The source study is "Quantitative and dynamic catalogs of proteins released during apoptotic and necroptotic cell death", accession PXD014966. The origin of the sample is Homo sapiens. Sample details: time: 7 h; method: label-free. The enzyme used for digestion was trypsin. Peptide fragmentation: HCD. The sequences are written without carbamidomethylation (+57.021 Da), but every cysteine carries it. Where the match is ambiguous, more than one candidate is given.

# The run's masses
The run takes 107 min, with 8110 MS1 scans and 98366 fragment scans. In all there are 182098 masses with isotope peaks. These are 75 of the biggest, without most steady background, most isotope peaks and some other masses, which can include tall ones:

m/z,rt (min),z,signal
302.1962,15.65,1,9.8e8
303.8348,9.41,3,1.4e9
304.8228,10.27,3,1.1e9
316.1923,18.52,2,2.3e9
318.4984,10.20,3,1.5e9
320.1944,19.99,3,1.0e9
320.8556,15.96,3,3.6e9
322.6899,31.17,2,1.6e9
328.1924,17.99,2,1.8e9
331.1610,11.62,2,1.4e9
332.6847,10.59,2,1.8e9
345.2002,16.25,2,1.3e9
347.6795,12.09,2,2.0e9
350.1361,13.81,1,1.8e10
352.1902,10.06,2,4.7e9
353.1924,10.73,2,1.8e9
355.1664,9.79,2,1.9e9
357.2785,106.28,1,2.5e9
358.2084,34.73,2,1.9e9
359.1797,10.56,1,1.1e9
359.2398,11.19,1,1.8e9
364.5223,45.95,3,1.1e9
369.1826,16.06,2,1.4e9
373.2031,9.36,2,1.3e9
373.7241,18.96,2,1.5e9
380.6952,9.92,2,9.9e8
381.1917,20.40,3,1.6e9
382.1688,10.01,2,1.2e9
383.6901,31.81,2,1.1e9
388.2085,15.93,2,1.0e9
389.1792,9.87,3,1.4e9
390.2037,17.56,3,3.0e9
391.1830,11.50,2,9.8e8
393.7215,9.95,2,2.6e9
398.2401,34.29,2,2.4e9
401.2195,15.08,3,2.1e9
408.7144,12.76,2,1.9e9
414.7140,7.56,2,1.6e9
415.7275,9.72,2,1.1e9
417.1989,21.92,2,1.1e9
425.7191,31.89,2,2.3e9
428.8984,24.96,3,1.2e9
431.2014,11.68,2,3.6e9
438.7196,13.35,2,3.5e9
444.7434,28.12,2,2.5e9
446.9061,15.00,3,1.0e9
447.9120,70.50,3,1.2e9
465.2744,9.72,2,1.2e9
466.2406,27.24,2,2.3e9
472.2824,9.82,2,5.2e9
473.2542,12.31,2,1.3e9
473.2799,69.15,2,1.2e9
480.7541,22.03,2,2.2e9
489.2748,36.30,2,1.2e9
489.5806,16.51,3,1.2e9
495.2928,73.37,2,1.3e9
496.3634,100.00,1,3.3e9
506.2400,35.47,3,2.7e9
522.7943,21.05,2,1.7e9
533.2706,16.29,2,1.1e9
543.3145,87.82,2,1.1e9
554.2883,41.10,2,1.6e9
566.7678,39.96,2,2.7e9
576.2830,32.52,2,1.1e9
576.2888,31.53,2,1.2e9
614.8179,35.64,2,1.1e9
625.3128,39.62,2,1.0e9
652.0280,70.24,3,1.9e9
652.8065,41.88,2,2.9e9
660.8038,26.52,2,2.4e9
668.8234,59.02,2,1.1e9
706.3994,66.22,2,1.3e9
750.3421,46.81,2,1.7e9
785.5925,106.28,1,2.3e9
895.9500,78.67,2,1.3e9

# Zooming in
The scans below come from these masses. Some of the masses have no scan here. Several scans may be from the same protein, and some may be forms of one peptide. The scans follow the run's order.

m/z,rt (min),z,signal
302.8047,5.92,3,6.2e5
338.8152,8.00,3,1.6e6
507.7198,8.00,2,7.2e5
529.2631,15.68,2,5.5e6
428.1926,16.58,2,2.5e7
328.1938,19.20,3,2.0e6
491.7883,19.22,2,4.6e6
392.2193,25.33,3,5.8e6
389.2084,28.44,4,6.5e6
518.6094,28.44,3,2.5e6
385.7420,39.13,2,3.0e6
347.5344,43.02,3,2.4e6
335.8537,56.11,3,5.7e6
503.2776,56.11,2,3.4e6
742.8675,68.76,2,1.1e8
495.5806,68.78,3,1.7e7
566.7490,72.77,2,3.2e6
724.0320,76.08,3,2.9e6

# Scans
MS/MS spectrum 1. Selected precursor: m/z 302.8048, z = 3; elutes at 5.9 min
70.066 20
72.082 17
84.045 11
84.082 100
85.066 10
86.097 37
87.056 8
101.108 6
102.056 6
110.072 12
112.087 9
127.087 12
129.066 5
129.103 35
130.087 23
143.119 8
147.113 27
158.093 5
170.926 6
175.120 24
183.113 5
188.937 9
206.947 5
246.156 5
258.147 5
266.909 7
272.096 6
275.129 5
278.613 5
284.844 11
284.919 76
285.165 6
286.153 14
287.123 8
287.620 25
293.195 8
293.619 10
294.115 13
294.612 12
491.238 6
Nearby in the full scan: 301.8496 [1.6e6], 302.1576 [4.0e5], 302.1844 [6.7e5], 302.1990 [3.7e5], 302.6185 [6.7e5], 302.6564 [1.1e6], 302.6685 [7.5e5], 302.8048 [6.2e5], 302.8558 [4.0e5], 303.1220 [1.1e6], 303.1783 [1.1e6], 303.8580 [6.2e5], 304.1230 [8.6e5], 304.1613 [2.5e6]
Peak labels:
* 175.120 = y1 +R
* 246.156 = y2 +A
* 275.129 = b2 +HH
* 158.093 = y1-NH3
* 70.066 = P immonium
* 84.045 = E-H2O immonium
* 102.056 = E immonium
* 110.072 = H immonium
* 112.087 = R-NH3 immonium
Top candidate: HHCPEAR
Confidence: 90%
Not ruled out: -

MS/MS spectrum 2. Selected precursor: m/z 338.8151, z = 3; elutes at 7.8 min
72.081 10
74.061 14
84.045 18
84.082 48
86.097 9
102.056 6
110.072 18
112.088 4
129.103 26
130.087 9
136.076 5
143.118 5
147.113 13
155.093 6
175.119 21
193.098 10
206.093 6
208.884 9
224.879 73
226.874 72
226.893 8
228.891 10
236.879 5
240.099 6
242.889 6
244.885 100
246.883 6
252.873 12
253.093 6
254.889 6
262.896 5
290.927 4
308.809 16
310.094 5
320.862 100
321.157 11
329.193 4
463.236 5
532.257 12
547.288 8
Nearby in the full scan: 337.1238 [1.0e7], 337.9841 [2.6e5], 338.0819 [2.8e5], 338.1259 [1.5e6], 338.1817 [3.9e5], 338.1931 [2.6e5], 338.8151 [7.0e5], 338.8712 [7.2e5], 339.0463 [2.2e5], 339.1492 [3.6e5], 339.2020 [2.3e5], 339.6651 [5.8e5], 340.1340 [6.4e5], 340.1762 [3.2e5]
Peak labels:
* 147.113 = y1 +K
* 74.061 = y1++
* 532.257 = y4 +PCQ
* 129.103 = y1-H2O
* 130.087 = y1-NH3
* 84.045 = E-H2O immonium
* 84.082 = K-NH3 immonium
* 102.056 = E immonium
* 110.072 = H immonium
Top candidate: TEDHPCQK
Confidence: 90%
Not ruled out: -

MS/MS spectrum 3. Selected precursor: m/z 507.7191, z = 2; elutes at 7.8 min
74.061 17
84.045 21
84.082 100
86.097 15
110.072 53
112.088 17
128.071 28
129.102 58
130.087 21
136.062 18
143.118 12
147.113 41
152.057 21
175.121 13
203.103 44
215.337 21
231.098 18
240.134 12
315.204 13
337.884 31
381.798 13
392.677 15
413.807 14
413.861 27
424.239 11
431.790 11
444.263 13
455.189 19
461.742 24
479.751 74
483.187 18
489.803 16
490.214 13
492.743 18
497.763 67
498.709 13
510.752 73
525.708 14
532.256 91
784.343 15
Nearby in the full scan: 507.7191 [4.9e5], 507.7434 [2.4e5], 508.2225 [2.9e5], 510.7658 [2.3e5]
Peak labels:
* 147.113 = y1 +K
* 532.256 = y4 +PCQ
* 784.343 = y6 +DH
* 392.677 = y6++
* 231.098 = b2 +TE
* 483.187 = b4 +DH
* 129.102 = y1-H2O
* 130.087 = y1-NH3
* 74.061 = a1
* 203.103 = a2
* 455.189 = a4
* 498.709 = precursor-H2O++
* 84.045 = E-H2O immonium
* 84.082 = K-NH3 immonium
* 110.072 = H immonium
Top candidate: TEDHPCQK
Confidence: 80%
Not ruled out: something else (confidence 20%)

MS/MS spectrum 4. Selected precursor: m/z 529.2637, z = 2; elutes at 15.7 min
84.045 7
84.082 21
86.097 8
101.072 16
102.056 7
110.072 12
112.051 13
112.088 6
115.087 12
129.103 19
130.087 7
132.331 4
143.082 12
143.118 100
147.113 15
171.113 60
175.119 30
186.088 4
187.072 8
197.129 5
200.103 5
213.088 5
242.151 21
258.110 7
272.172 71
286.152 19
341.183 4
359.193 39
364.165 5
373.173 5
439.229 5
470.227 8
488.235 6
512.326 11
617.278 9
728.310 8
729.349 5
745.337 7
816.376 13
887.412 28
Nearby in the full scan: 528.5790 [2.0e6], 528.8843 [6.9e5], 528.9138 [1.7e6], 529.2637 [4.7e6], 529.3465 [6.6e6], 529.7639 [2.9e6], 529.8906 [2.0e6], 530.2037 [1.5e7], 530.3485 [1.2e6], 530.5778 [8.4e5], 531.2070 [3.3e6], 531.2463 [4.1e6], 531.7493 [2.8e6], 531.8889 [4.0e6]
Peak labels:
* 147.113 = y1 +K
* 359.193 = y3 +PD
* 488.235 = y4 +E
* 617.278 = y5 +E
* 745.337 = y6 +Q
* 373.173 = y6++
* 816.376 = y7 +A
* 887.412 = y8 +A
* 171.113 = b2 +AV
* 242.151 = b3 +A
* 129.103 = y1-H2O
* 130.087 = y1-NH3
* 341.183 = y3-H2O
* 470.227 = y4-H2O
* 728.310 = y6-NH3
* 364.165 = y6-H2O++
* 143.118 = a2
* 115.087 = int(AA-CO)
* 143.082 = int(AA)
* 200.103 = int(AQ)
* 213.088 = int(PD)
* 258.110 = int(QE)
* 84.045 = E-H2O immonium
* 84.082 = K-NH3 immonium
* 101.072 = Q immonium
* 102.056 = E immonium
Top candidate: AVAAQEEPDK
Confidence: 99%
Not ruled out: -

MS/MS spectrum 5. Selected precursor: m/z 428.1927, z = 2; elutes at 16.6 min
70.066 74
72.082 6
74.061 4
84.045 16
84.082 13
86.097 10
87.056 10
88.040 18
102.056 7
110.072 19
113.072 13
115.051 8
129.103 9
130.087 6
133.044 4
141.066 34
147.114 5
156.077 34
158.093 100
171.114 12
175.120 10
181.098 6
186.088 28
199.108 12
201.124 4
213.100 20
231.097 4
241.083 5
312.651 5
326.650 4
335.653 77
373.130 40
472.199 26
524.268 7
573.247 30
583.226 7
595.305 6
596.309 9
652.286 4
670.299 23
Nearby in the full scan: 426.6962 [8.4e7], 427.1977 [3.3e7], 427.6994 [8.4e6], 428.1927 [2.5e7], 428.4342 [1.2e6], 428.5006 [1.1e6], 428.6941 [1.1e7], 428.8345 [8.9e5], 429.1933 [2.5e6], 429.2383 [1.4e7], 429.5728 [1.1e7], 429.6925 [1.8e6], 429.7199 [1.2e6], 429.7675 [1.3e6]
Peak labels:
* 175.120 = y1 +R
* 670.299 = y5
* 335.653 = y5++
* 186.088 = b2 +QG
* 652.286 = y5-H2O
* 326.650 = y5-H2O++
* 158.093 = a2
* 84.045 = Q-NH3 immonium
* 87.056 = N immonium
Top candidate: QGSM(+15.99)NFR
Confidence: 65%
Not ruled out: something else (confidence 35%)

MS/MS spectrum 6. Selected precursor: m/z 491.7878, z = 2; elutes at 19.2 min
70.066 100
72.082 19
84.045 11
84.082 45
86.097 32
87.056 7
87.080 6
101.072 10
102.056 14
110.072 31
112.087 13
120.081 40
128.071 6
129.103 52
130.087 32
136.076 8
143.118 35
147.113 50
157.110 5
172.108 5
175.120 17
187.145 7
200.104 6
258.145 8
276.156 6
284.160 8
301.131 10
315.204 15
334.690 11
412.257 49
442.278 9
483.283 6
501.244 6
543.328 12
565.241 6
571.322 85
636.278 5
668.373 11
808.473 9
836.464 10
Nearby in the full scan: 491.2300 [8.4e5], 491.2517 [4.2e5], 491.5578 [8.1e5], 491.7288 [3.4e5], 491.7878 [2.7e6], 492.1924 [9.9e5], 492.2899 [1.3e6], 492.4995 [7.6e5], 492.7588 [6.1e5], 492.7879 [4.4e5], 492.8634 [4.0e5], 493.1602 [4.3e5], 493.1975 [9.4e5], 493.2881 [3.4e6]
Peak labels:
* 147.113 = y1 +K
* 315.204 = y3 +PA
* 412.257 = y4 +P
* 442.278 = b4
* 571.322 = b5 +E
* 668.373 = b6 +P
* 334.690 = b6++
* 836.464 = b8 +PA
* 129.103 = y1-H2O
* 130.087 = y1-NH3
* 543.328 = a5
* 808.473 = a8
* 70.066 = P immonium
* 84.045 = E-H2O immonium
* 84.082 = K-NH3 immonium
* 86.097 = L/I immonium
* 102.056 = E immonium
* 112.087 = R-NH3 immonium
Top candidate: RTLAEPPAK
Confidence: 95%
Not ruled out: -

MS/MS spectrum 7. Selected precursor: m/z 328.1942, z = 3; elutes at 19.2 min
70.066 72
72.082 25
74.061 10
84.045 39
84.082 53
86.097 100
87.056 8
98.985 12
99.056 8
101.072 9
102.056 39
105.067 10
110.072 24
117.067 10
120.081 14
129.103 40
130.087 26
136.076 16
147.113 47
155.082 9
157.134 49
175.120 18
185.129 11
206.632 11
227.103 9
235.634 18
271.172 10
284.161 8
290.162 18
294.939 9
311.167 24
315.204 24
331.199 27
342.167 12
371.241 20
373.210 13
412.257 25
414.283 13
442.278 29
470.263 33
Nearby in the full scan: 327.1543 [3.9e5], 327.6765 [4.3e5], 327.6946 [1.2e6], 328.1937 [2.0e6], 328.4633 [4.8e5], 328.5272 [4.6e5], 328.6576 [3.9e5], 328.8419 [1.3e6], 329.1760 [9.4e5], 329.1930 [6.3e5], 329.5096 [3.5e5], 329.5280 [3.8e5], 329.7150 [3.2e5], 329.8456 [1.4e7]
Same neutral mass as scan 6, at another charge and at about the same time. The peaks in common include scan 6's b4, y1, y3 and y4.
Peak labels:
* 147.113 = y1 +K
* 74.061 = y1++
* 315.204 = y3 +PA
* 412.257 = y4 +P
* 206.632 = y4++
* 371.241 = b3 +RTL
* 442.278 = b4 +A
* 129.103 = y1-H2O
* 130.087 = y1-NH3
* 414.283 = a4
* 70.066 = P immonium
* 84.045 = E-H2O immonium
* 84.082 = K-NH3 immonium
* 86.097 = L/I immonium
* 102.056 = E immonium
Top candidate: RTLAEPPAK
Confidence: 98%
Not ruled out: -

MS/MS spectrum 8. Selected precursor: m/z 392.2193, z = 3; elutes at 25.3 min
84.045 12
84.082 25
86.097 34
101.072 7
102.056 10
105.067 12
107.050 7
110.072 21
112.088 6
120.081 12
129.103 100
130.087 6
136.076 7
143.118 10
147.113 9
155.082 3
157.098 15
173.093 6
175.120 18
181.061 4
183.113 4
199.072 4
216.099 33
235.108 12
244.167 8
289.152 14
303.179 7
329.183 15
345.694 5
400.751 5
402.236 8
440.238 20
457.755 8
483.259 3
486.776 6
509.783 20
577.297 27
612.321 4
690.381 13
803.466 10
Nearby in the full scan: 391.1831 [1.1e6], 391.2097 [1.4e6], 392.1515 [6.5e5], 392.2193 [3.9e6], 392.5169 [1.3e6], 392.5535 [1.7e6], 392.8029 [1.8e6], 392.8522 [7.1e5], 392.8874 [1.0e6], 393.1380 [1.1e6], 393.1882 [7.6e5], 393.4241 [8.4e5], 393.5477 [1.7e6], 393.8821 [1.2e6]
Peak labels:
* 175.120 = y1 +R
* 303.179 = y2 +Q
* 440.238 = y3 +H
* 577.297 = y4 +H
* 289.152 = y4++
* 690.381 = y5 +I
* 345.694 = y5++
* 803.466 = y6 +L
* 402.236 = y6++
* 509.783 = y8++ +SQ
* 157.098 = b2 +GV
* 457.755 = y7-NH3++
* 129.103 = a2
* 216.099 = int(SQ)
* 329.183 = int(SQL)
* 84.045 = Q-NH3 immonium
* 86.097 = L/I immonium
* 101.072 = Q immonium
* 110.072 = H immonium
* 112.088 = R-NH3 immonium
Top candidate: GVSQLIHHQR
Confidence: 99%
Not ruled out: -

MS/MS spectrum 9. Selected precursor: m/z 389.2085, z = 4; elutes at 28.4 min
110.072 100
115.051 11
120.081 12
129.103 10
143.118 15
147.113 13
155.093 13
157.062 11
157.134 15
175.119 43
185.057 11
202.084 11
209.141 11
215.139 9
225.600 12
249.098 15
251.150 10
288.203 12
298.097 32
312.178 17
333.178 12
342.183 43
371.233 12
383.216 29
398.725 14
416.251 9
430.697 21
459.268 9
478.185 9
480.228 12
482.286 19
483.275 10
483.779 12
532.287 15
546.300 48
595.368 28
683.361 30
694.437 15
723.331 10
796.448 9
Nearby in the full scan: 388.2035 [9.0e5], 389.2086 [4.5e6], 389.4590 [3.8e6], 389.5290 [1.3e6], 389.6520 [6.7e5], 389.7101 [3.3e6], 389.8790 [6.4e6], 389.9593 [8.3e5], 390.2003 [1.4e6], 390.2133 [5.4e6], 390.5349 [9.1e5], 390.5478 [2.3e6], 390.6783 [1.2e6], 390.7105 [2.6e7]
Peak labels:
* 175.119 = y1 +R
* 312.178 = y2 +H
* 383.216 = y3 +A
* 482.286 = y4 +V
* 595.368 = y5 +L
* 694.437 = y6 +V
* 416.251 = y7++ +H
* 298.097 = b2 +HC
* 723.331 = b6
* 430.697 = b7++ +H
* 480.228 = b8++ +V
* 478.185 = b4-H2O
* 110.072 = H immonium
Top candidate: HCPTVQHVLVAHR
Confidence: 99%
Not ruled out: -

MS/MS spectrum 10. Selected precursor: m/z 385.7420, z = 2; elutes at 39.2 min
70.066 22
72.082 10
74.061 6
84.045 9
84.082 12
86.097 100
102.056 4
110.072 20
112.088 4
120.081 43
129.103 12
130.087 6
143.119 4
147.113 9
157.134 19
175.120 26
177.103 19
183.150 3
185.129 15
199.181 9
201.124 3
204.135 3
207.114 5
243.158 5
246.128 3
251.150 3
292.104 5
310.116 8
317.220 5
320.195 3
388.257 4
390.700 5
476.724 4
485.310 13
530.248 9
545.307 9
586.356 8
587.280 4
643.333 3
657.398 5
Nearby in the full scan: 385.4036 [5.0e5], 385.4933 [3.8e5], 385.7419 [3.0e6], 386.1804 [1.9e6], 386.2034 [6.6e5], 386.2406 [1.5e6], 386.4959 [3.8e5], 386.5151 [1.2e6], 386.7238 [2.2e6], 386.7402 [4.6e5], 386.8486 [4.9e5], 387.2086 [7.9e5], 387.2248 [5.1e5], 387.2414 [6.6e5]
Peak labels:
* 147.113 = y1 +K
* 317.220 = y3 +GL
* 388.257 = y4 +A
* 485.310 = y5 +P
* 243.158 = y5++
* 586.356 = y6 +T
* 657.398 = y7 +A
* 185.129 = b2 +LA
* 129.103 = y1-H2O
* 130.087 = y1-NH3
* 320.195 = y7-H2O++
* 157.134 = a2
* 70.066 = P immonium
* 74.061 = T immonium
* 84.082 = K-NH3 immonium
* 86.097 = L/I immonium
Top candidate: LATPAGLK
Confidence: 99%
Not ruled out: -

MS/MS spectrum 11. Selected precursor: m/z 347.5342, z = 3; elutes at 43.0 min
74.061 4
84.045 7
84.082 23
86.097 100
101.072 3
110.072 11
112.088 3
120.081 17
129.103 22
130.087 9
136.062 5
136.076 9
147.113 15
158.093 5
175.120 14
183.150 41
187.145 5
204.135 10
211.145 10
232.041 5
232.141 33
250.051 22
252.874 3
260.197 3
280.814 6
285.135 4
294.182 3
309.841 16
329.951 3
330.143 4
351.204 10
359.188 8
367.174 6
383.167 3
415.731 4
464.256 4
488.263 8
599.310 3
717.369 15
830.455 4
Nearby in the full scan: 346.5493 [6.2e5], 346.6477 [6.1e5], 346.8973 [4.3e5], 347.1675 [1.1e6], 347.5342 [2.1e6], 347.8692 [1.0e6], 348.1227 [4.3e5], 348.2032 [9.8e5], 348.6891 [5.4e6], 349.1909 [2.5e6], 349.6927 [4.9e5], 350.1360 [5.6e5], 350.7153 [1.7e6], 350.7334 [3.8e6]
Peak labels:
* 147.113 = y1 +K
* 74.061 = y1++
* 204.135 = y2 +G
* 351.204 = y3 +F
* 488.263 = y4 +H
* 717.369 = y6 +TQ
* 359.188 = y6++
* 830.455 = y7 +I
* 415.731 = y7++
* 464.256 = y8++ +P
* 309.841 = y8+++
* 211.145 = b2 +LP
* 129.103 = y1-H2O
* 130.087 = y1-NH3
* 183.150 = a2
* 285.135 = int(HF)
* 367.174 = int(TQH)
* 84.045 = Q-NH3 immonium
* 84.082 = K-NH3 immonium
* 86.097 = L/I immonium
* 101.072 = Q immonium
* 110.072 = H immonium
* 120.081 = F immonium
Top candidate: LPITQHFGK
Confidence: 99%
Not ruled out: -

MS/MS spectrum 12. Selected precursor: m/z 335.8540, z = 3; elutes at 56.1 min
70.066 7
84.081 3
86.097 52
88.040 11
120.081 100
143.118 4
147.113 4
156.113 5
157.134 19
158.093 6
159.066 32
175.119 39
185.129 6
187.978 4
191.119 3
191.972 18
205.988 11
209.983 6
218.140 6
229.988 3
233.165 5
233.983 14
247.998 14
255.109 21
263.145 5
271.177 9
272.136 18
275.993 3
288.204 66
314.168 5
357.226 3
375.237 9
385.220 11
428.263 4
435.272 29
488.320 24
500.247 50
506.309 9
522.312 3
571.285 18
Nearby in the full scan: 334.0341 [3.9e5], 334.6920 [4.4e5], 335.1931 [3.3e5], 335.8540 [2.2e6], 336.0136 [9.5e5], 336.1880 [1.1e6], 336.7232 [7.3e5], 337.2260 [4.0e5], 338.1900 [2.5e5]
Peak labels:
* 175.119 = y1 +R
* 288.204 = y2 +L
* 435.272 = y3 +F
* 218.140 = y3++
* 506.309 = y4 +A
* 272.136 = b2 +DR
* 385.220 = b3 +I
* 500.247 = b4 +D
* 571.285 = b5 +A
* 158.093 = y1-NH3
* 271.177 = y2-NH3
* 255.109 = b2-NH3
* 88.040 = a1
* 357.226 = a3
* 86.097 = L/I immonium
* 120.081 = F immonium
Top candidate: DRIDAFLR
Confidence: 99%
Not ruled out: -

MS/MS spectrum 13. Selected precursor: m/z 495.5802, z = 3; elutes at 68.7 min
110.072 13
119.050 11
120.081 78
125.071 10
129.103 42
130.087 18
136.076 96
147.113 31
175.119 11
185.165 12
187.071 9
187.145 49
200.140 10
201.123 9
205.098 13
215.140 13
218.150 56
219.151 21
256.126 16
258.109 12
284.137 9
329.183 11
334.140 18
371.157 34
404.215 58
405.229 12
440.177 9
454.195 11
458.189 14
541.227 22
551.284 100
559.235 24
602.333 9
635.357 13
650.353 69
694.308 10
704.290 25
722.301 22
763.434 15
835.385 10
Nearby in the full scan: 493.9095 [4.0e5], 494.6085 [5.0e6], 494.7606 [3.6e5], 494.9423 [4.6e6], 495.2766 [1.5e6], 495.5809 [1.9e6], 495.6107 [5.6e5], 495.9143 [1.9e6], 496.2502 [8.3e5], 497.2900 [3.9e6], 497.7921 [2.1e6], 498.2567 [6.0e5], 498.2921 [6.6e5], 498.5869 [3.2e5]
Peak labels:
* 147.113 = y1 +K
* 218.150 = y2 +A
* 404.215 = y4 +GE
* 551.284 = y5 +F
* 650.353 = y6 +V
* 763.434 = y7 +I
* 458.189 = b5
* 559.235 = b6 +T
* 722.301 = b7 +Y
* 835.385 = b8 +I
* 129.103 = y1-H2O
* 130.087 = y1-NH3
* 200.140 = y2-H2O
* 201.123 = y2-NH3
* 329.183 = y3-H2O
* 440.177 = b5-H2O
* 541.227 = b6-H2O
* 704.290 = b7-H2O
* 694.308 = a7
* 187.071 = int(GE)
* 205.098 = int(FG)
* 258.109 = int(GEA)
* 334.140 = int(FGE)
* 371.157 = int(PASD)
* 120.081 = F immonium
* 136.076 = Y immonium
Top candidate: SPASDTYIVFGEAK
Confidence: 98%
Not ruled out: -

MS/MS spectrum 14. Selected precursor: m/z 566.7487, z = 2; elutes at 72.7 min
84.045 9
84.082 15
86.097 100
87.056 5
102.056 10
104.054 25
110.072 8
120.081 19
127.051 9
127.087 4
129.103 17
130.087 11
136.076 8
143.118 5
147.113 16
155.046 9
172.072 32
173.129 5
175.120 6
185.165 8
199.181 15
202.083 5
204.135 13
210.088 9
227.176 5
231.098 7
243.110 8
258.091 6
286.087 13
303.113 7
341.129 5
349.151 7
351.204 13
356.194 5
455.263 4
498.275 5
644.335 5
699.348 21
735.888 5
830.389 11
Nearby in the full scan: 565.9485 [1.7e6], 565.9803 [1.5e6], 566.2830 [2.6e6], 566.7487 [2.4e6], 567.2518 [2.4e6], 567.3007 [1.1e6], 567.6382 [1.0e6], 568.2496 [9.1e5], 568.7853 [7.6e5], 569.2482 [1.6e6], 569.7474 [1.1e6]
Peak labels:
* 147.113 = y1 +K
* 204.135 = y2 +G
* 351.204 = y3 +F
* 498.275 = y4 +F
* 699.348 = y6 +SN
* 830.389 = y7 +M
* 172.072 = b2 +GN
* 303.113 = b3 +M
* 129.103 = y1-H2O
* 130.087 = y1-NH3
* 155.046 = b2-NH3
* 286.087 = b3-NH3
* 349.151 = int(SNF)
* 84.082 = K-NH3 immonium
* 87.056 = N immonium
* 104.054 = M immonium
* 120.081 = F immonium
Top candidate: GNMMSNFFGK
Confidence: 99%
Not ruled out: -

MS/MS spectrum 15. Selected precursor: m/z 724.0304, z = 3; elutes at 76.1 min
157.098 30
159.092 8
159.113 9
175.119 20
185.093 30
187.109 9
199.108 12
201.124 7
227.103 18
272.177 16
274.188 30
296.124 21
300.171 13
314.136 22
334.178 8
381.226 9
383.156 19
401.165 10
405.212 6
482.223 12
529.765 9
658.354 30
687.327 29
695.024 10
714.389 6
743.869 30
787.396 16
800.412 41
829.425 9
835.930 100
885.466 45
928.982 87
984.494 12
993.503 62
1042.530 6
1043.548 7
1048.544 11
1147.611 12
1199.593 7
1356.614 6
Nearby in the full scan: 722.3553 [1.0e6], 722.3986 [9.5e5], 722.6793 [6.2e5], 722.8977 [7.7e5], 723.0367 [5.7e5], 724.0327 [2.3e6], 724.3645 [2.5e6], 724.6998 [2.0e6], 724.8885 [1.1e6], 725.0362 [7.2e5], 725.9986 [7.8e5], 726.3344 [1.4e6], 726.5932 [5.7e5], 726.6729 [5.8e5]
Peak labels:
* 175.119 = y1 +R
* 274.188 = y2 +V
* 658.354 = y6
* 787.396 = y7 +E
* 529.765 = y9++ +RD
* 687.327 = y11++ +WE
* 743.869 = y12++ +I
* 800.412 = y13++ +L
* 835.930 = y14++ +A
* 885.466 = y15++ +V
* 928.982 = y16++ +S
* 993.503 = y17++ +E
* 695.024 = y18+++ +P
* 185.093 = b2 +SP
* 314.136 = b3 +E
* 401.165 = b4 +S
* 1356.614 = y11-NH3
* 984.494 = y17-H2O++
* 296.124 = b3-H2O
* 383.156 = b4-H2O
* 482.223 = b5-H2O
* 157.098 = a2
* 159.113 = int(SV-CO)
* 187.109 = int(SV)
* 199.108 = int(PE-CO)
* 227.103 = int(PE)
* 272.177 = int(IW-CO)
* 300.171 = int(IW)
* 159.092 = W immonium
Top candidate: SPESVALIWERDEPGTEVR
Confidence: 99%
Not ruled out: -

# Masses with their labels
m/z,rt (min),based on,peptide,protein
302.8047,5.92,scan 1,HHCPEAR,TOR4A
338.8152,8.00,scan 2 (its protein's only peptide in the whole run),TEDHPCQK,POLR2I (rests on one peptide)
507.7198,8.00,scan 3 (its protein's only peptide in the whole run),TEDHPCQK (uncertain),"POLR2I, if the peptide is right (rests on one peptide)"
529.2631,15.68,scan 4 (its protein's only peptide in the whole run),AVAAQEEPDK,RSBN1 (rests on one peptide)
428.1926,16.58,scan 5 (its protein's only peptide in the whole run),QGSM(+15.99)NFR (uncertain),"TRAF3IP2, if the peptide is right (rests on one peptide)"
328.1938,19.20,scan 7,RTLAEPPAK,NOL6
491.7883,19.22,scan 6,RTLAEPPAK,NOL6
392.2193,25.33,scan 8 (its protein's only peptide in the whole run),GVSQLIHHQR,ZFP92 (rests on one peptide)
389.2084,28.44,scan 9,HCPTVQHVLVAHR,ACSS1
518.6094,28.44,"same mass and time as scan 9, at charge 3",HCPTVQHVLVAHR,ACSS1
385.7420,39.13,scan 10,LATPAGLK,POLD3
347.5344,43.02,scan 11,LPITQHFGK,DENND1C
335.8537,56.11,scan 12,DRIDAFLR,NOL6
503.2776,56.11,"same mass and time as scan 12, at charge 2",DRIDAFLR,NOL6
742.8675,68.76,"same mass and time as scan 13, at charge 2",SPASDTYIVFGEAK,NACA
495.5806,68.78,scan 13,SPASDTYIVFGEAK,NACA
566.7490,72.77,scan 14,GNMMSNFFGK,POLD3
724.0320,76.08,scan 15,SPESVALIWERDEPGTEVR,ACSS1

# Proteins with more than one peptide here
- Scans 6, 7 and 12: 2 peptides of Nucleolar protein 6 (NOL6, Q9H6R4). These scans cover residues 39-47 and 103-110 of its 1146 residues.
- Scans 9 and 15: 2 peptides of Acetyl-coenzyme A synthetase 2-like, mitochondrial (ACSS1, Q9NUB1). These scans cover residues 122-140 and 241-253 of its 689 residues.
- Scans 10 and 14: 2 peptides of DNA polymerase delta subunit 3 (POLD3, Q15054). These scans cover residues 232-241 and 275-282 of its 466 residues.